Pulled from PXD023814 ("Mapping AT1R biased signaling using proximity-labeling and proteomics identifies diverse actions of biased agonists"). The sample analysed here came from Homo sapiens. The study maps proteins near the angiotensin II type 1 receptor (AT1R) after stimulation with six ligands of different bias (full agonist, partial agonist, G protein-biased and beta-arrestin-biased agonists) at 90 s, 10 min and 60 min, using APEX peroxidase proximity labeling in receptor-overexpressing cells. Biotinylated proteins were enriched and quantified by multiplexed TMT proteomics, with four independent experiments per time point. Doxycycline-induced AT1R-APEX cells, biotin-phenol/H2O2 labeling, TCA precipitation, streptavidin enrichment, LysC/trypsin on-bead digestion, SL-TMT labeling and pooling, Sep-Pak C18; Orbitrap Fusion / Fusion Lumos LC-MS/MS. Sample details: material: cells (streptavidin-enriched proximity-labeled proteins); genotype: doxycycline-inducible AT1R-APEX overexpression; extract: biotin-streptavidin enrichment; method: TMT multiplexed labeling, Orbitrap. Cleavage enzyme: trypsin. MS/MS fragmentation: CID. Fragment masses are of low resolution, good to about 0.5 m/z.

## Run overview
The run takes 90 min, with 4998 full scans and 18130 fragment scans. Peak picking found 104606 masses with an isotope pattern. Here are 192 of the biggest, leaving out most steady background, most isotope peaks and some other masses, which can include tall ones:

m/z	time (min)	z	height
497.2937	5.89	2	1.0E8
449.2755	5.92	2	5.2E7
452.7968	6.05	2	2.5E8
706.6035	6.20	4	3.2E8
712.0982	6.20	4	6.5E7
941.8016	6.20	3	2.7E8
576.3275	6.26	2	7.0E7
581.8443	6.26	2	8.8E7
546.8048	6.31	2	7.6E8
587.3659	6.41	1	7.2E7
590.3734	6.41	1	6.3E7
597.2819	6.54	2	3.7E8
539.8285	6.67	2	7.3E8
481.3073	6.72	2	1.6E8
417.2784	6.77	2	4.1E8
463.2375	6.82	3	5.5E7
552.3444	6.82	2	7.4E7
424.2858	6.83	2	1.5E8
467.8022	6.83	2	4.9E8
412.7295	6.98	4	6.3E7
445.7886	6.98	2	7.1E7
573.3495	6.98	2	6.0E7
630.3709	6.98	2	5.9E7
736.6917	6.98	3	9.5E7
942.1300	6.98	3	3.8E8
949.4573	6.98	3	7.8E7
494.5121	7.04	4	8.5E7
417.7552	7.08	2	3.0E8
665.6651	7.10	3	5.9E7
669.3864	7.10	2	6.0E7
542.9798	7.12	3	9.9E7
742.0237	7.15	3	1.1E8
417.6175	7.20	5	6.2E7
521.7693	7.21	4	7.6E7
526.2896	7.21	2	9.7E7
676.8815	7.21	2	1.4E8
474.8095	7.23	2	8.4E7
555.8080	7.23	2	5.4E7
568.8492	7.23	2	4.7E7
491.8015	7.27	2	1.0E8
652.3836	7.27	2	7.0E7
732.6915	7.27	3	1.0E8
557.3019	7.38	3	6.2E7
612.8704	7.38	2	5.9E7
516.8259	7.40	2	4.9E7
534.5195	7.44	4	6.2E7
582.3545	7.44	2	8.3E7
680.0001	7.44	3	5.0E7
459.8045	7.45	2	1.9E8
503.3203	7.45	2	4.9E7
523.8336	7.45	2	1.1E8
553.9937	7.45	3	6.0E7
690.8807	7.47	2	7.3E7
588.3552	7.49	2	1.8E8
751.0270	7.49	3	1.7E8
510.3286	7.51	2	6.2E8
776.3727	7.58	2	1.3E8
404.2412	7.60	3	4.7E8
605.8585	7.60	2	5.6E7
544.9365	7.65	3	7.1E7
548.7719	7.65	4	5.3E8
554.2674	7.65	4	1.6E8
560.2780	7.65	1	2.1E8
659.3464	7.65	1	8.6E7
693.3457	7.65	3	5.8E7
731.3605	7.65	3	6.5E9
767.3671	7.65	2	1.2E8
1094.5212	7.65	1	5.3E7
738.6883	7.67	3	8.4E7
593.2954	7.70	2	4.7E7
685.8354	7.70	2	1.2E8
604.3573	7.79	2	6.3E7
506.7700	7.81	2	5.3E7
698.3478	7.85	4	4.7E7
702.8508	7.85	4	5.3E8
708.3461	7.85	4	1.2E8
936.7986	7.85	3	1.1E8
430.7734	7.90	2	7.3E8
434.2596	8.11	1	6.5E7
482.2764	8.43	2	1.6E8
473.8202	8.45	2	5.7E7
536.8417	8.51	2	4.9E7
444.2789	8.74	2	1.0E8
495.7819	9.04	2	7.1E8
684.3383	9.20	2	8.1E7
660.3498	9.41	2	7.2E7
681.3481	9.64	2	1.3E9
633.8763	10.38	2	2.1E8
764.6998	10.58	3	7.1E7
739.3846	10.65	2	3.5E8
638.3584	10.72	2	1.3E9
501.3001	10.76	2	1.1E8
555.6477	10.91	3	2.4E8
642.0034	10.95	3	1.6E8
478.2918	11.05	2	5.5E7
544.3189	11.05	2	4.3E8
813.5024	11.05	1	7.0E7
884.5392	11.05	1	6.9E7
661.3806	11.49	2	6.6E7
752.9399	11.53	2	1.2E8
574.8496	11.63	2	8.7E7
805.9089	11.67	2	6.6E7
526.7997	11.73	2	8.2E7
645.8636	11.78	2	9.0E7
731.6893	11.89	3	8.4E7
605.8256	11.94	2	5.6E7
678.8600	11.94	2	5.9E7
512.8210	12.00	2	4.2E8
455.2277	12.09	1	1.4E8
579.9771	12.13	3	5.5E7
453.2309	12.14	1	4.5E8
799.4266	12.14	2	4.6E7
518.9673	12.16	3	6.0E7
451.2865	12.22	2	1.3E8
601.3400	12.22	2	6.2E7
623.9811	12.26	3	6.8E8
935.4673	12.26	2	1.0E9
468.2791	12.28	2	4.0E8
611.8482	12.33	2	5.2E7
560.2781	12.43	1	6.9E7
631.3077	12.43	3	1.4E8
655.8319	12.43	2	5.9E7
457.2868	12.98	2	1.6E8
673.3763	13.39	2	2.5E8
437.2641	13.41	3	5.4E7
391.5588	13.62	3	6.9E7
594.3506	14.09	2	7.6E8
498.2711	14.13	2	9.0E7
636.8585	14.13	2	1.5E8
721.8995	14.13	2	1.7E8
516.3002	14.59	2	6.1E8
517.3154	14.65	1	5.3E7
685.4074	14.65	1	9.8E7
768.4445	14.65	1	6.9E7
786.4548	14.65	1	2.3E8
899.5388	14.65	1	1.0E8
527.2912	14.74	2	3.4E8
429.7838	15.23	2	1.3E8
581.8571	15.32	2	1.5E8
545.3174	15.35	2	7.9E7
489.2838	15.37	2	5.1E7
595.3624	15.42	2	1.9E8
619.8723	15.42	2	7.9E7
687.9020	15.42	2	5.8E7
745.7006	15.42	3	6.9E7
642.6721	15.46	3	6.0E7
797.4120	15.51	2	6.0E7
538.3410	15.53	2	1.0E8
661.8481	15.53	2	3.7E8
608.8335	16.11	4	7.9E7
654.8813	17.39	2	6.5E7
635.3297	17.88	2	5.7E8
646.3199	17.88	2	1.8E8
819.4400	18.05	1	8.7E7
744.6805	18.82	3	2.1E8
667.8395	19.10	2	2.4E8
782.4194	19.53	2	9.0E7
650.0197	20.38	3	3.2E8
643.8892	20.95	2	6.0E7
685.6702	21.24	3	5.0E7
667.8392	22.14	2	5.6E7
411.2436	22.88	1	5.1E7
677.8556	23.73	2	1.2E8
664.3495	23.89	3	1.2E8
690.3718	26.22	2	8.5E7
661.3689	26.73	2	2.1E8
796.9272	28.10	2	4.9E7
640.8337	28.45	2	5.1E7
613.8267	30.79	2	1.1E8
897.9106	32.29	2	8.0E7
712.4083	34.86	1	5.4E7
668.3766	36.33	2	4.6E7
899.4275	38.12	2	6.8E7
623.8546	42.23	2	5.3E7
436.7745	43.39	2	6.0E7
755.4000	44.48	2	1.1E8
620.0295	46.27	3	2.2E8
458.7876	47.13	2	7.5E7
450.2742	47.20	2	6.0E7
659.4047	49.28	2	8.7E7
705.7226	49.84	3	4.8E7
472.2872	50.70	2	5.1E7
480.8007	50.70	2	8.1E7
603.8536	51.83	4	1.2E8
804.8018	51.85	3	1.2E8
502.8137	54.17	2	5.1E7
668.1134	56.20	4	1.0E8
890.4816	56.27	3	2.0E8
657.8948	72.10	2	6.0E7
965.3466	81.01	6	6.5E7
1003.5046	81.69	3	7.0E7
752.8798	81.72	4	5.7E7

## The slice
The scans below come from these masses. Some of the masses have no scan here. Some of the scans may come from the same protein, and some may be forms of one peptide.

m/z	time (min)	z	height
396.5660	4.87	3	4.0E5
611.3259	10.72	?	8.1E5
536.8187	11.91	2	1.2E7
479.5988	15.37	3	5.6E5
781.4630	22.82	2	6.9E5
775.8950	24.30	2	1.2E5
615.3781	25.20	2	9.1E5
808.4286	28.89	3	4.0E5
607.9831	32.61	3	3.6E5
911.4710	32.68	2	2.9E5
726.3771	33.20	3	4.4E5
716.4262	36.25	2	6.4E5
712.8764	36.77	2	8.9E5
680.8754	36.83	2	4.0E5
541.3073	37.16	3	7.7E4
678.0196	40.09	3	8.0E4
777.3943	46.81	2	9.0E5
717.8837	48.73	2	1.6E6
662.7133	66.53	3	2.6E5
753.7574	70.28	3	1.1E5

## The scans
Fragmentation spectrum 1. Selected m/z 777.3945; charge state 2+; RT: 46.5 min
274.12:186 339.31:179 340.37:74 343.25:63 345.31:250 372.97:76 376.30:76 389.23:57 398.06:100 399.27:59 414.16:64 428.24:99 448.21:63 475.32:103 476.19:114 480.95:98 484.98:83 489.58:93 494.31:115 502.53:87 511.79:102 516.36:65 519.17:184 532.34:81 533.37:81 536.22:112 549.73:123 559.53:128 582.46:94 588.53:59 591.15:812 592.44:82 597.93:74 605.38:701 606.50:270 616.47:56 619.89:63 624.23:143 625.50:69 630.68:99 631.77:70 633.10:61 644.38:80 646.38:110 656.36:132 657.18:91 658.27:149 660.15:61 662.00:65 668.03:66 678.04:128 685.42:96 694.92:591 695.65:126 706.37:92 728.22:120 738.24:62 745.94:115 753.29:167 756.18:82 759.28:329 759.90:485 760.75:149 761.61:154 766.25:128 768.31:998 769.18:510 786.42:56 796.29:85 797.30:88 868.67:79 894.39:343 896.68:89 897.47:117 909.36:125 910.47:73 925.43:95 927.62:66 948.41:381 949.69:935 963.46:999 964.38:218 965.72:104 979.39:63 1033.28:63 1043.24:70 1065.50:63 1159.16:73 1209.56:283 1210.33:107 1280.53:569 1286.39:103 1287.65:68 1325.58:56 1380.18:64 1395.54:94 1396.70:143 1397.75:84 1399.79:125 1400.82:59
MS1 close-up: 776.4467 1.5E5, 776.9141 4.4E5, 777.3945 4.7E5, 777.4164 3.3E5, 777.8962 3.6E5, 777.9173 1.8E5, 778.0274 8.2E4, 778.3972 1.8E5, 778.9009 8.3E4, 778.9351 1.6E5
Candidate: (+229.16)-DMDGFVSGLEVR 99%
Peak assignments: y2 (274.12), a2 (448.21), b2 (476.19), y4 (516.36), b3 (591.15), y11^2 (605.38), y7 (759.28), prec-H2O^2 (768.31), b6 (894.39), y9 (963.46), y9 13C (964.38), y11 (1209.56), b10 (1280.53)

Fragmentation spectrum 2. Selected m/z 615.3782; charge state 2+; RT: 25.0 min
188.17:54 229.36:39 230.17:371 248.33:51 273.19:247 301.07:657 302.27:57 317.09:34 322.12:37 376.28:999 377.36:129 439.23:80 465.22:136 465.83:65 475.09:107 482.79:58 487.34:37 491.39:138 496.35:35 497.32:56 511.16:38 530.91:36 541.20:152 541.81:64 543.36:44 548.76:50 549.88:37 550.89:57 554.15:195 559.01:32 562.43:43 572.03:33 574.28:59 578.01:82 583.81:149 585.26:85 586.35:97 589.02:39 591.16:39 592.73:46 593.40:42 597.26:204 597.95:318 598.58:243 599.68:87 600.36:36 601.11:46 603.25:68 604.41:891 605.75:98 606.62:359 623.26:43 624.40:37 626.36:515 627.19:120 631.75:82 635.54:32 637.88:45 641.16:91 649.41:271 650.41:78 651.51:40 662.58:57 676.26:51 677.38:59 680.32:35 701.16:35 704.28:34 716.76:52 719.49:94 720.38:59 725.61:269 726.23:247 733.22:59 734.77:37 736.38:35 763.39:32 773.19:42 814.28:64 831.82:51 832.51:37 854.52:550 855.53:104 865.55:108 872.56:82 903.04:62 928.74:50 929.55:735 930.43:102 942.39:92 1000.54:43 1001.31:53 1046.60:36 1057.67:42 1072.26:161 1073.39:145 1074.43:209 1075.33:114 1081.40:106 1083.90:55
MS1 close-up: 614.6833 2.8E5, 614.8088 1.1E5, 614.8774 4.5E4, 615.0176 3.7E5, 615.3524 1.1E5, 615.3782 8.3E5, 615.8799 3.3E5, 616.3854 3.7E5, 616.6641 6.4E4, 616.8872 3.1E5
Candidate: (+229.16)-APLDLDK(+229.16) 85%; alternatively another sequence or form 15%
Peak assignments: a1 (273.19), b1 (301.07), y1 (376.28), y1 13C (377.36), y6^2 (465.22), y2 (491.39), y3-H2O (586.35), y3 (604.41), prec-H2O^2 (606.62), b4 (626.36), b4 13C (627.19), y4 (719.49), y5 (832.51), b6 (854.52), b6 13C (855.53), y6 (929.55), y6 13C (930.43)

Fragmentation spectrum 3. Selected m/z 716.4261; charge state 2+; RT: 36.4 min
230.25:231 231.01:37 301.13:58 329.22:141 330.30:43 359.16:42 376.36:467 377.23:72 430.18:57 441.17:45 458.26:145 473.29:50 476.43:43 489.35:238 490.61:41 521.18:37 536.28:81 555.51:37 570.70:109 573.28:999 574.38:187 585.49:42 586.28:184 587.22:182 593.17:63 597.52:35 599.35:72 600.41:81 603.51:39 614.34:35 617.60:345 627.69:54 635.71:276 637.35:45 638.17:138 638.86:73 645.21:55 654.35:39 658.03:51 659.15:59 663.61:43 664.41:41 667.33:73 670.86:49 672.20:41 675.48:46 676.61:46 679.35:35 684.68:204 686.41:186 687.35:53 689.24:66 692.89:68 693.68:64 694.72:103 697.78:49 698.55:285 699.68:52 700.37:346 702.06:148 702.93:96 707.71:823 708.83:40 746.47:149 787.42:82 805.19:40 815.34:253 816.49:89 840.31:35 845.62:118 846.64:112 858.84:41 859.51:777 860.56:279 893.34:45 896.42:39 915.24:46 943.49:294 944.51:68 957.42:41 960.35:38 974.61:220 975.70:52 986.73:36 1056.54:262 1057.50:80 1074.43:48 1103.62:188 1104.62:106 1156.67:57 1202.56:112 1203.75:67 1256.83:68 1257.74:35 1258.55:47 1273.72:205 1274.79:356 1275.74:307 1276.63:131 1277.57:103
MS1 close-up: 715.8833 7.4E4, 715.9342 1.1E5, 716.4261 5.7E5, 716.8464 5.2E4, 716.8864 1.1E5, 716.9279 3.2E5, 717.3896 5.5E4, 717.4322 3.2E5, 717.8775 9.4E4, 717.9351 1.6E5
Candidate: (+229.16)-VEDLEQLK(+229.16) 99%
Peak assignments: b1 (329.22), y1 (376.36), y1 13C (377.23), b2 (458.26), y2 (489.35), b3 (573.28), b3 13C (574.38), y3-NH3 (600.41), y3 (617.60), b4 (686.41), b4 13C (687.35), prec-H2O^2 (707.71), y4 (746.47), a5 (787.42), b5 (815.34), b5 13C (816.49), y5 (859.51), y5 13C (860.56), b6 (943.49), b6 13C (944.51), y6 (974.61), y6 13C (975.70), b7 (1056.54), b7 13C (1057.50), y7 (1103.62), y7 13C (1104.62)

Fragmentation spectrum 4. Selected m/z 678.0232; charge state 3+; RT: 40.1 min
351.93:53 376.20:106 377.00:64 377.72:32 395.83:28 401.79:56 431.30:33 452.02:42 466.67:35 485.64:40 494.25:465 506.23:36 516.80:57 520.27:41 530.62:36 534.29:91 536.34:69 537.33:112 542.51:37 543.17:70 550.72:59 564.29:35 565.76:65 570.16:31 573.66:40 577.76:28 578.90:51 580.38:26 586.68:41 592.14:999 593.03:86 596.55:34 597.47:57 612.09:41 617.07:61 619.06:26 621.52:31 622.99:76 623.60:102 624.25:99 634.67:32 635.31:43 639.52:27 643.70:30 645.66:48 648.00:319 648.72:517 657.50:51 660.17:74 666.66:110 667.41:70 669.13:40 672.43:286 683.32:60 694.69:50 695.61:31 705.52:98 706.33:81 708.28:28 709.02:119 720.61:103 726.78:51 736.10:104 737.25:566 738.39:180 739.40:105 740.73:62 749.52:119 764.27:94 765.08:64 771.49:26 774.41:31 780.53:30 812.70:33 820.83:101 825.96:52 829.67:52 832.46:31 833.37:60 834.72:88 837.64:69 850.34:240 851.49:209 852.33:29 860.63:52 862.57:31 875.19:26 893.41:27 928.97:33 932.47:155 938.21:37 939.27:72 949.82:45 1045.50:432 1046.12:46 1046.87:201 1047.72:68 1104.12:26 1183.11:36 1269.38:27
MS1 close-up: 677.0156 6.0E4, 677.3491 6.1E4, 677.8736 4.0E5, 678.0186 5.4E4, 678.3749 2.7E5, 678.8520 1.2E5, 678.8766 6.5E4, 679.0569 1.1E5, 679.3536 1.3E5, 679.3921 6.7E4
Candidate: (+229.16)-EEEFPALHLNSC(+57.02)K(+229.16) 99%
Peak assignments: y1 (376.20), y6^2 (494.25), y2 (536.34), b8^2 (592.14), b9^2 (648.72), b10^2 (705.52), y4 (737.25), y4 13C (738.39), b4 (764.27), y5 (850.34), b6 (932.47), b7 (1045.50)

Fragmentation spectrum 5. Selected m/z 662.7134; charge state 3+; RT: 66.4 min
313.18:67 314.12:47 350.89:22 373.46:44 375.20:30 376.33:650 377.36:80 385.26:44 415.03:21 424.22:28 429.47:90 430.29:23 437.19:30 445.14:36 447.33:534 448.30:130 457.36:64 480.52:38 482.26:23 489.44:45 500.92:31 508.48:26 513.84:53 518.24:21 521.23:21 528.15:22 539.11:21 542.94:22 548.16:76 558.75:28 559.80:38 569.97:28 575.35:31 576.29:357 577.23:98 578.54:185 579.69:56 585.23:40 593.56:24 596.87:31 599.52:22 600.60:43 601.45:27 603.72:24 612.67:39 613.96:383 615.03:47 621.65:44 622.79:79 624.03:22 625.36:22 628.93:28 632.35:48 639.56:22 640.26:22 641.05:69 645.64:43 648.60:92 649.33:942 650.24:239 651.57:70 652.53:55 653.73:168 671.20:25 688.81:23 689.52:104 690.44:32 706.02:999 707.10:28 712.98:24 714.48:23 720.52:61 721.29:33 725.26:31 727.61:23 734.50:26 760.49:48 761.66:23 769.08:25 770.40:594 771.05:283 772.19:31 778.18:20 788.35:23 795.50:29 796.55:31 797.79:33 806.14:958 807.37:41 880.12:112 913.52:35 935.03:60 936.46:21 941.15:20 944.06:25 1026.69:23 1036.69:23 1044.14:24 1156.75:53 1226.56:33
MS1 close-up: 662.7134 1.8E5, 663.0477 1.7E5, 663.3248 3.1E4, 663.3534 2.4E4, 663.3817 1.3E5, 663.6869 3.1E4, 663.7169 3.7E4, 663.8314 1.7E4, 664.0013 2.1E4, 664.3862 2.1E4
Candidate: (+229.16)-GQALQGELEAALEAK(+229.16) 99%
Peak assignments: y1 (376.33), y1 13C (377.36), y2-H2O (429.47), y2 (447.33), y2 13C (448.30), y3 (576.29), y3 13C (577.23), b9^2 (578.54), b4 (599.52), b10^2 (613.96), b11^2 (649.33), y4 (689.52), y4 13C (690.44), b12^2 (706.02), b5 (727.61), y5 (760.49), y5 13C (761.66), b13^2 (770.40), b14^2 (806.14), b7 (913.52), b8 (1026.69)

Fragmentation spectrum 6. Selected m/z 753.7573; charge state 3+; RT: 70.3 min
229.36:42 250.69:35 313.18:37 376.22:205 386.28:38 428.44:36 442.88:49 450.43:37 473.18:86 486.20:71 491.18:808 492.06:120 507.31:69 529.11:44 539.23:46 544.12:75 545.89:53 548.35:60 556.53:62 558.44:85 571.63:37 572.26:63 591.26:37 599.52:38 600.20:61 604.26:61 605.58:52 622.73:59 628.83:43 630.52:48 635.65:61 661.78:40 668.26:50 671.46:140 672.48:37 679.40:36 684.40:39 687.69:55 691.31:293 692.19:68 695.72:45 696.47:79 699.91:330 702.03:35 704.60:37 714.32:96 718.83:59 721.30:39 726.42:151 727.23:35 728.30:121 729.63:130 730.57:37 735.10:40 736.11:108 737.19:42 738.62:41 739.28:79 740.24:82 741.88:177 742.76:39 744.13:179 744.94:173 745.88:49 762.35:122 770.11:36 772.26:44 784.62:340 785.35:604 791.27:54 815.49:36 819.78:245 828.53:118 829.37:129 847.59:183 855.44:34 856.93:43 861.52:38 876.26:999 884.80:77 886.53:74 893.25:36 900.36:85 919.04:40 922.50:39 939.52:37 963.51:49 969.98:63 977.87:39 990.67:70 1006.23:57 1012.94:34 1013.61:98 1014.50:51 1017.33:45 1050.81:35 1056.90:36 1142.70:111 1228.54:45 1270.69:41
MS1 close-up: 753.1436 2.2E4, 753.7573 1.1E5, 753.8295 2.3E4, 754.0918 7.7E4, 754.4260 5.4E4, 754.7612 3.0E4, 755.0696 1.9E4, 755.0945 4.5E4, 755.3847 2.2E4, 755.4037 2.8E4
Candidate: (+229.16)-QAEAVTALEQQVASLDK(+229.16) 99%
Peak assignments: y1 (376.22), y2-H2O (473.18), y2 (491.18), y2 13C (492.06), y3 (604.26), y10-H2O^2 (671.46), y4 (691.31), y4 13C (692.19), b11^2 (699.91), b5 (728.30), b12-H2O^2 (740.24), y5 (762.35), b13^2 (785.35), b14^2 (828.53), b6 (829.37), y6 (861.52), b15-H2O^2 (876.26), b7 (900.36), b8 (1013.61), b8 13C (1014.50), b10 (1270.69)

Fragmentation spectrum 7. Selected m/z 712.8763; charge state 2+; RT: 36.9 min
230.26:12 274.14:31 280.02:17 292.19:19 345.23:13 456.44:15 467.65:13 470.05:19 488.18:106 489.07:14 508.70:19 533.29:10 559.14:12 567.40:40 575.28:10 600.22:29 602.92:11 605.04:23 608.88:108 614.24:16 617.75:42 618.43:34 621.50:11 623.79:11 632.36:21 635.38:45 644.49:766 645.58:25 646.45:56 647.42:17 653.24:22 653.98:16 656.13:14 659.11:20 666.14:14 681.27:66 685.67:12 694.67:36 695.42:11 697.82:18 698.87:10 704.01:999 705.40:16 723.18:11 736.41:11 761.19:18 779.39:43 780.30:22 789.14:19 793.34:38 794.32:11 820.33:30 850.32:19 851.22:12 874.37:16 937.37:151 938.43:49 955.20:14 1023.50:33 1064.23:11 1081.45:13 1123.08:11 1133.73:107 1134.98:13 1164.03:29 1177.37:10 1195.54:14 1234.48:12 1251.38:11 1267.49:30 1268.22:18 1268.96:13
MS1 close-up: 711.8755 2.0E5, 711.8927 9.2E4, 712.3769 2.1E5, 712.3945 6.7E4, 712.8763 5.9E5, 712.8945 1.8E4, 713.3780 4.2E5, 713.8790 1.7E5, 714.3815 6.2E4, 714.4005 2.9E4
Candidate: (+229.16)-TSDIFGSPVTAT 99%
Peak assignments: y3-H2O (274.14), y5 (488.18), y5 13C (489.07), a4 (618.43), y7 (632.36), b4 (646.45), b4 13C (647.42), prec-H2O^2 (704.01), y8 (779.39), y8 13C (780.30), b5 (793.34), b5 13C (794.32), b7 (937.37), b7 13C (938.43), b9 (1133.73)

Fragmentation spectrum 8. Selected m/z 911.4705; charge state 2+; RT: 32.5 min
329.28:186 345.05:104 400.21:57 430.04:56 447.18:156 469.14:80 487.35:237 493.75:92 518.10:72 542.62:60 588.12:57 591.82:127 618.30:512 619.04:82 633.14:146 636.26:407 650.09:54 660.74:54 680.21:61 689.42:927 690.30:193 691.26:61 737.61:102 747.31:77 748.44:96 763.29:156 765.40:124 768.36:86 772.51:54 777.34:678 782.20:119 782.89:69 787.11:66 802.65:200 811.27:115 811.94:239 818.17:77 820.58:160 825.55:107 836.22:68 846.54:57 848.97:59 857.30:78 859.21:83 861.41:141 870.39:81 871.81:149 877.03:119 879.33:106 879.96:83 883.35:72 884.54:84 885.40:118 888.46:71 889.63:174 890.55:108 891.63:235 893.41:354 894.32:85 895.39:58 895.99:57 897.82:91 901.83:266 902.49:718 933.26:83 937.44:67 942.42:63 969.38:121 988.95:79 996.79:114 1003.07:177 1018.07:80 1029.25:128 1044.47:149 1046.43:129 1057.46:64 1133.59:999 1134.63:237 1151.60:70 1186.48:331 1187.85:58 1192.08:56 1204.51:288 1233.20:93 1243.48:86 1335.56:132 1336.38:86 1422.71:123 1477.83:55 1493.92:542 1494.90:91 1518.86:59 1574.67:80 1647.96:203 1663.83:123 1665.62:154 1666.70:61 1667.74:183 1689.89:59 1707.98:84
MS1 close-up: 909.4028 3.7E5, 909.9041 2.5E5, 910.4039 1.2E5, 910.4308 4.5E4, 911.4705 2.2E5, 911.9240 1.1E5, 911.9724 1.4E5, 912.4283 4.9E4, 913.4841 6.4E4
Candidate: (+229.16)-VASMAPVTAEGFQER 99%
Peak assignments: b1 (329.28), b2 (400.21), b3 (487.35), b4 (618.30), y5 (636.26), b5 (689.42), b5 13C (690.30), y6-NH3 (748.44), y6 (765.40), b6-H2O (768.36), y7 (836.22), b7 (885.40), prec-H2O^2 (902.49), y8 (937.44), b9 (1057.46), y10 (1133.59), y10 13C (1134.63), b10 (1186.48), y11 (1204.51), y12 (1335.56), y12 13C (1336.38), y13 (1422.71), y14 (1493.92), y14 13C (1494.90), b13 (1518.86), b14 (1647.96)

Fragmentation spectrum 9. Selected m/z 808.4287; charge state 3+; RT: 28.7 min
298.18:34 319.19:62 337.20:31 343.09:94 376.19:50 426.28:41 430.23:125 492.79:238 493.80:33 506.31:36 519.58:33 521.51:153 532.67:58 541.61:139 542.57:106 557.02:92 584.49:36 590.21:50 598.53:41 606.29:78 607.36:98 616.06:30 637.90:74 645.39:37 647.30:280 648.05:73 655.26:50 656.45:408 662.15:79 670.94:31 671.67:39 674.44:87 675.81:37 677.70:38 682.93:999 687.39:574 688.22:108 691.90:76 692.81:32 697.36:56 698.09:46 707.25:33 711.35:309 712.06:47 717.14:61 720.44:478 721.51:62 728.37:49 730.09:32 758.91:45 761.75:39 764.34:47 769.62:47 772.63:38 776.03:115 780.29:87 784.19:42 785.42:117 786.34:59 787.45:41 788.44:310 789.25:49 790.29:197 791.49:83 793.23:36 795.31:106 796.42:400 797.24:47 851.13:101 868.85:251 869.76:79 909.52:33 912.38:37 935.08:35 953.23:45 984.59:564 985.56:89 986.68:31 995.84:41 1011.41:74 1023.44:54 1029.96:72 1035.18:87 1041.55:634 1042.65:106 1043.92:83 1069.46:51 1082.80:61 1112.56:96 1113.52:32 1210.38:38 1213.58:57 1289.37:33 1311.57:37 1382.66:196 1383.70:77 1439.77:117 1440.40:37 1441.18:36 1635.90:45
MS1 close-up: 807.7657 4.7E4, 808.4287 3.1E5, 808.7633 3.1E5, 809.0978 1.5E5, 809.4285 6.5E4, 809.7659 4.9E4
Candidate: (+229.16)-LSPGSGGPEAQTAGPVTPASISGR 99%
Peak assignments: y3 (319.19), b2 (430.23), y10^2 (492.79), y11^2 (521.51), y12^2 (557.02), b4 (584.49), y13^2 (607.36), b12-H2O^2 (647.30), b12^2 (656.45), b13-H2O^2 (682.93), y7 (687.39), y7 13C (688.22), b13^2 (691.90), b14-H2O^2 (711.35), b14^2 (720.44), b6 (728.37), b7 (785.42), b7 13C (786.34), y8 (788.44), y8 13C (789.25), b17^2 (868.85), y10 (984.59), y10 13C (985.56), y11 (1041.55), y11 13C (1042.65), y12 (1112.56), y12 13C (1113.52), y13 (1213.58), b12 (1311.57), b13 (1382.66), b13 13C (1383.70), b14 (1439.77), b16 (1635.90)

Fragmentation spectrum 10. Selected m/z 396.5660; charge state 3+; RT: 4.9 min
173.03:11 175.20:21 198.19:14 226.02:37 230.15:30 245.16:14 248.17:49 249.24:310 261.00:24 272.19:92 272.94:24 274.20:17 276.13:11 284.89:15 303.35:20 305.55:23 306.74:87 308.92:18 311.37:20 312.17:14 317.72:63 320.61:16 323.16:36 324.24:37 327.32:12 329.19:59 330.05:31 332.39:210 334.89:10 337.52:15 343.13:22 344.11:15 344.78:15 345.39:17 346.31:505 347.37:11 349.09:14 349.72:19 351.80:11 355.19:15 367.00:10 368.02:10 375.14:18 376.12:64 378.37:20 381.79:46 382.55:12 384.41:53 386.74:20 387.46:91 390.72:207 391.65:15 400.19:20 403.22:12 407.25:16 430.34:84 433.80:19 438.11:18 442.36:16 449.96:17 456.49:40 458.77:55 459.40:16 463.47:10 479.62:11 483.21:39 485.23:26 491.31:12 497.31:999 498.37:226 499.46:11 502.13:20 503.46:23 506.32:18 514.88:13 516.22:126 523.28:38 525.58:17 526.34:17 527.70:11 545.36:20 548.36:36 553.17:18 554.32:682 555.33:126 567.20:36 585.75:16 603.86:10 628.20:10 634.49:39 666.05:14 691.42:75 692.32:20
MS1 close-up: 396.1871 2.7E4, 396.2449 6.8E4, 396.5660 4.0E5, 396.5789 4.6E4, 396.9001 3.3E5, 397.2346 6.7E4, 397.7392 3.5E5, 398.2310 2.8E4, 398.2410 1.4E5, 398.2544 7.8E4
Candidate: (+229.16)-VPGAHPQPR 99%
Peak assignments: y1 (175.20), y4^2 (249.24), y2 (272.19), y5^2 (317.72), b1 (329.19), b5^2 (346.31), y7^2 (381.79), prec-H2O^3 (390.72), y3 (400.19), y8^2 (430.34), b7^2 (458.77), y4 (497.31), y4 13C (498.37), b4 (554.32), b4 13C (555.33), y5 (634.49), b5 (691.42), b5 13C (692.32)

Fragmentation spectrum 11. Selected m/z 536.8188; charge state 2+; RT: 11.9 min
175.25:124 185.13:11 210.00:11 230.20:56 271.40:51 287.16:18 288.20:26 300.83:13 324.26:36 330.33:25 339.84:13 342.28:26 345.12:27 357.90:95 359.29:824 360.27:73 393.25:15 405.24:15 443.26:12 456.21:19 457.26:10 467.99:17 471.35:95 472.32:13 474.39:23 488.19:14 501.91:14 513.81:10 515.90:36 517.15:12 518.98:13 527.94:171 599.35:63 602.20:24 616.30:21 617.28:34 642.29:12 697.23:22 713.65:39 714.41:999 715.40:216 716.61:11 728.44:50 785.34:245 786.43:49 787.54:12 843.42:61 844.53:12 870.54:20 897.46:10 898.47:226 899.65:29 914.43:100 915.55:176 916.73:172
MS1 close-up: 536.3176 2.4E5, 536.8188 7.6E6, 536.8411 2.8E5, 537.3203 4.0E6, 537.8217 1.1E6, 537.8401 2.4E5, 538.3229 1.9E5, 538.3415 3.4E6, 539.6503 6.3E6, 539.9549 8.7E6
Candidate: (+229.16)-GALQDALR 99%
Peak assignments: y1 (175.25), y2 (288.20), a2 (330.33), y3-NH3 (342.28), y3 (359.29), y3 13C (360.27), b3 (471.35), b3 13C (472.32), y4 (474.39), prec-H2O^2 (527.94), b4 (599.35), y5 (602.20), b5 (714.41), y6 (715.40), b6 (785.34), b7 (898.47), b7 13C (899.65)

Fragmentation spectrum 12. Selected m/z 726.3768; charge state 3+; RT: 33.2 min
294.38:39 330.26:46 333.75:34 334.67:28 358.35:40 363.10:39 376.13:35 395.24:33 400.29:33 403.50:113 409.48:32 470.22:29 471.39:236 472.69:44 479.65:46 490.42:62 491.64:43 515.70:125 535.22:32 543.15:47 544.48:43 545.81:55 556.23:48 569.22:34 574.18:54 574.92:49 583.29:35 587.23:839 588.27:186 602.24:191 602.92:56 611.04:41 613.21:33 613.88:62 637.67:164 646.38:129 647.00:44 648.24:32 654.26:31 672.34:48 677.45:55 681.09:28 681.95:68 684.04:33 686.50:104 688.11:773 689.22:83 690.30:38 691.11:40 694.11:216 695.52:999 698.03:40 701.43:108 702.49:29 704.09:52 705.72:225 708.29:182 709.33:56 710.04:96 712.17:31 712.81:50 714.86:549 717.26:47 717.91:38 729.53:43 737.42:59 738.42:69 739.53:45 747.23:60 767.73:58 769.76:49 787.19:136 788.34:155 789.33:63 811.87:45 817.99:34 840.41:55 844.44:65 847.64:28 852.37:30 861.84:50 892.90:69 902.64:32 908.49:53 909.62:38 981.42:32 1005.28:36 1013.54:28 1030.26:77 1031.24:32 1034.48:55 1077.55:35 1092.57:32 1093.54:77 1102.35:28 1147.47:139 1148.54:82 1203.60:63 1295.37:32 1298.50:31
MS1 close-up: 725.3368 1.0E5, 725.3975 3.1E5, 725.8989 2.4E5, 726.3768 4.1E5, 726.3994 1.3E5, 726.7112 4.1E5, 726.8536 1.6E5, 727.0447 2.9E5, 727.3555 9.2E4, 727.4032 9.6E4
Candidate: not identified

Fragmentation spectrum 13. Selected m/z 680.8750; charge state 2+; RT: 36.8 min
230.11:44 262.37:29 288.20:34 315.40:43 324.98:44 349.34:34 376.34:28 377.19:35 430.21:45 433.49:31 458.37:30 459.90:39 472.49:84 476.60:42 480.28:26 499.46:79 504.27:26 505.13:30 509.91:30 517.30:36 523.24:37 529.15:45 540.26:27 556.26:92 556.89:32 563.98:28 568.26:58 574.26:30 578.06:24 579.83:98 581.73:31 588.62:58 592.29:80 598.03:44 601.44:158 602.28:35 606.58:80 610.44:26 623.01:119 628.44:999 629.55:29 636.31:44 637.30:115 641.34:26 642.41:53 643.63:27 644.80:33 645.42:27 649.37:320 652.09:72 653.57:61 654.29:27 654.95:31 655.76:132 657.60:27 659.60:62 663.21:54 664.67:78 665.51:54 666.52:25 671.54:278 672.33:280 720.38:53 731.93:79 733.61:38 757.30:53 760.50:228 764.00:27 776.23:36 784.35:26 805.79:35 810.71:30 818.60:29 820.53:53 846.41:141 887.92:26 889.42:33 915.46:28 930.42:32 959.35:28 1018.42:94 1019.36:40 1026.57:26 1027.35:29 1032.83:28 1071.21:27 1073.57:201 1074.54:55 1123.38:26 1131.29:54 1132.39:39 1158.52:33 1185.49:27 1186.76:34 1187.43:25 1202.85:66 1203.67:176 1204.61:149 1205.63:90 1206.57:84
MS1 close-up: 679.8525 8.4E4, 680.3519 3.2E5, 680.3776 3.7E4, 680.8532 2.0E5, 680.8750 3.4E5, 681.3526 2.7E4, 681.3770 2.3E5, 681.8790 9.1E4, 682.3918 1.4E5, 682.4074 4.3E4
Candidate: (+229.16)-LEEMNINIR 99%
Peak assignments: y2 (288.20), b2 (472.49), b3 (601.44), b3 13C (602.28), y6 (760.50), b5 (846.41), y7 (889.42), y8 (1018.42), y8 13C (1019.36), b7 (1073.57), b7 13C (1074.54), b8 (1186.76)

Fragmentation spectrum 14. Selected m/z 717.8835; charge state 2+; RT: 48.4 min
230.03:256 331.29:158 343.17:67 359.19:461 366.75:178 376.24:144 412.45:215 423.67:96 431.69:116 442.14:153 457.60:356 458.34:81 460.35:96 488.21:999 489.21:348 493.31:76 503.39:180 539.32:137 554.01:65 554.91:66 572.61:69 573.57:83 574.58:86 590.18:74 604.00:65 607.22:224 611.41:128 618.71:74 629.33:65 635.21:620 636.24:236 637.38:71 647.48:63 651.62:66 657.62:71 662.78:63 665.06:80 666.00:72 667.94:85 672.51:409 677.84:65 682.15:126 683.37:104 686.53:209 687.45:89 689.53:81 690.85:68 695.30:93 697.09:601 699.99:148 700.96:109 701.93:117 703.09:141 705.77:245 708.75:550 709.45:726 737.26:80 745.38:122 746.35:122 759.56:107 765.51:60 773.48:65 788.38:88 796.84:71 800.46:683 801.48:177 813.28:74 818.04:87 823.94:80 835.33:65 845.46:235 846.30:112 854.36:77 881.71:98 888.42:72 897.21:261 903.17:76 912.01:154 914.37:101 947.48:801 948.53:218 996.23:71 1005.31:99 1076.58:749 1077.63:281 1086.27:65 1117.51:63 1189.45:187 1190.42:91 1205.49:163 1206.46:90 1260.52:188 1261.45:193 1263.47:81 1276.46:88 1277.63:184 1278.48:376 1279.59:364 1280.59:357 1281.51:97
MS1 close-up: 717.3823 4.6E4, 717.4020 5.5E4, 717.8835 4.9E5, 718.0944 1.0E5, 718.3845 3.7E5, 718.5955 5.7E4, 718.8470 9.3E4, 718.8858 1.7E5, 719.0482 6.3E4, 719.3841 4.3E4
Candidate: (+229.16)-EEFPLC(+57.02)ALAR 99%
Peak assignments: a1 (331.29), y3 or b1 (359.19), b2 (488.21), b2 13C (489.21), y5 (590.18), a3 (607.22), b3 (635.21), b3 13C (636.24), prec-H2O^2 (708.75), y7 (800.46), y7 13C (801.48), b5 (845.46), b5 13C (846.30), y8 (947.48), y8 13C (948.53), y9 (1076.58), y9 13C (1077.63), b8 (1189.45), b8 13C (1190.42), b9 (1260.52)

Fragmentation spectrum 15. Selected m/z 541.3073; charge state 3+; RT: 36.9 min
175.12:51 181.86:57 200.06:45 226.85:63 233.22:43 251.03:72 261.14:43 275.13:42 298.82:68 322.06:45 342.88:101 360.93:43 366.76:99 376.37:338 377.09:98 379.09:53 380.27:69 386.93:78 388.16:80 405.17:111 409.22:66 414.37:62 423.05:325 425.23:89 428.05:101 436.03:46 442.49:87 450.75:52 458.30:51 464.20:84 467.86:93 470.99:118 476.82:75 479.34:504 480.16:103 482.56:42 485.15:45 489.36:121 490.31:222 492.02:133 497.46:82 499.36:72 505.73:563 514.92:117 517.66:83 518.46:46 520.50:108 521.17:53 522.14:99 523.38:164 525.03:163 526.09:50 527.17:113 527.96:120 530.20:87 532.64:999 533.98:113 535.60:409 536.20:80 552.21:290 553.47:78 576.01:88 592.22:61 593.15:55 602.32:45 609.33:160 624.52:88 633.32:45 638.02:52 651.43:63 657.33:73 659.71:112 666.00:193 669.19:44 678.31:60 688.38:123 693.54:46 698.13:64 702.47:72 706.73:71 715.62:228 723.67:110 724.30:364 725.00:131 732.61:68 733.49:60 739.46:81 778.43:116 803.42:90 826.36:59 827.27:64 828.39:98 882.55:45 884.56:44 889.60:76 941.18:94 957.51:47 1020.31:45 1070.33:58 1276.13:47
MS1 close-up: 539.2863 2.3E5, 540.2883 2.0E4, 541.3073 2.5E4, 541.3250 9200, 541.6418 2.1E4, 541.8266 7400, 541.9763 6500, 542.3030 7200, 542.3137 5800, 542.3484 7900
Candidate: (+229.16)-RESELLLFTER 95%
Peak assignments: y1 (175.12), y3-NH3 (388.16), y3 (405.17), b5^2 (423.05), b6^2 (479.34), y4 (552.21), b3 (602.32), b8^2 (609.33), b9^2 (659.71), b10-H2O^2 (715.62), b10^2 (724.30), y6 (778.43), b5-H2O (826.36), b6 (957.51)

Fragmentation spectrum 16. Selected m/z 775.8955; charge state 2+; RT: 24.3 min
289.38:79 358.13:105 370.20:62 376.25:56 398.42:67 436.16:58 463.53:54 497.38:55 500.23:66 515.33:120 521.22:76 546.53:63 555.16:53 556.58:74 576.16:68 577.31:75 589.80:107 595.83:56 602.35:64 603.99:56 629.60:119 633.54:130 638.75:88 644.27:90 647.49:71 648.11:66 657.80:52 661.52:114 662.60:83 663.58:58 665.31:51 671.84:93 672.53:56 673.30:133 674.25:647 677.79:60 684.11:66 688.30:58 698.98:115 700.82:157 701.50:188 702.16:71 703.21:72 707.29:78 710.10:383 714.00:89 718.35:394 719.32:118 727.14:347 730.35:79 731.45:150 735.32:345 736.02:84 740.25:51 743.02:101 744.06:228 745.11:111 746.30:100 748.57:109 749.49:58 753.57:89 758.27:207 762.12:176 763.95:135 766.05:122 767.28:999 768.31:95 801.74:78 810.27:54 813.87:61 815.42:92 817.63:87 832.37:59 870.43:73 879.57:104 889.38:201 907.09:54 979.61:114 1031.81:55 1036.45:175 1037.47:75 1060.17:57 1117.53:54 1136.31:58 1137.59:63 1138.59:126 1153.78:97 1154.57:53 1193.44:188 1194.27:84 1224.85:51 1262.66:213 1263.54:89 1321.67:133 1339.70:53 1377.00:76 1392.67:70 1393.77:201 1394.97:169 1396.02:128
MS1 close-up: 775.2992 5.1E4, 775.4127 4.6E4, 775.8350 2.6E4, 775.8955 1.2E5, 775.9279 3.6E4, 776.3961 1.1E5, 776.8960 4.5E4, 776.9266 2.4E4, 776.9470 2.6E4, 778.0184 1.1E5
Candidate: (+229.16)-QLTEMGFPENR 99%
Peak assignments: b1 (358.13), y4 (515.33), b3-NH3 (555.16), y5-H2O (644.27), a4 (673.30), b4 (701.50), y6-NH3 (702.16), prec-H2O^2 (767.28), b5-NH3 (815.42), b6 (889.38), b7 (1036.45), b7 13C (1037.47), y10 (1193.44), y10 13C (1194.27), b9 (1262.66), b9 13C (1263.54)

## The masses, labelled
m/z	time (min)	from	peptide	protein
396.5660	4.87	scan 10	(+229.16)-VPGAHPQPR	PCNT
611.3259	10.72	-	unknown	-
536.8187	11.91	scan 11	(+229.16)-GALQDALR	PCNT
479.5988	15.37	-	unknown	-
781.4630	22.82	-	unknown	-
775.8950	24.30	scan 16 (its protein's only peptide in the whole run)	(+229.16)-QLTEMGFPENR	UBAC1 (rests on one peptide)
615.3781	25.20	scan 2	(+229.16)-APLDLDK(+229.16)	PPP6C
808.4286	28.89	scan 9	(+229.16)-LSPGSGGPEAQTAGPVTPASISGR	PCNT
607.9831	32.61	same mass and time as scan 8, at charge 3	(+229.16)-VASMAPVTAEGFQER	ZNF622
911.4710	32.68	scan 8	(+229.16)-VASMAPVTAEGFQER	ZNF622
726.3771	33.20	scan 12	unknown	-
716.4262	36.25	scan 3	(+229.16)-VEDLEQLK(+229.16)	PCNT
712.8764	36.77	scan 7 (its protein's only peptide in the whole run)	(+229.16)-TSDIFGSPVTAT	JPT2 (rests on one peptide)
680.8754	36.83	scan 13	(+229.16)-LEEMNINIR	PCNT
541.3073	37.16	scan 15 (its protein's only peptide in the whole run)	(+229.16)-RESELLLFTER	CCDC186 (rests on one peptide)
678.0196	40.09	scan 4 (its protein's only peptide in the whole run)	(+229.16)-EEEFPALHLNSC(+57.02)K(+229.16)	SLC6A15 (rests on one peptide)
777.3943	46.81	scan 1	(+229.16)-DMDGFVSGLEVR	EPS15
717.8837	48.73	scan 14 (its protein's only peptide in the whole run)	(+229.16)-EEFPLC(+57.02)ALAR	FBXO17 (rests on one peptide)
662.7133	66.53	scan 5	(+229.16)-GQALQGELEAALEAK(+229.16)	PCNT
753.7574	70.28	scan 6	(+229.16)-QAEAVTALEQQVASLDK(+229.16)	PCNT

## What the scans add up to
- Scans 3, 5, 6, 9, 10, 11 and 13: 7 peptides of Pericentrin (PCNT, O95613). These scans cover residues 498-505, 1156-1163, 1456-1472, 1567-1575, 1785-1799, 1961-1969 and 2351-2374 of its 3336 residues.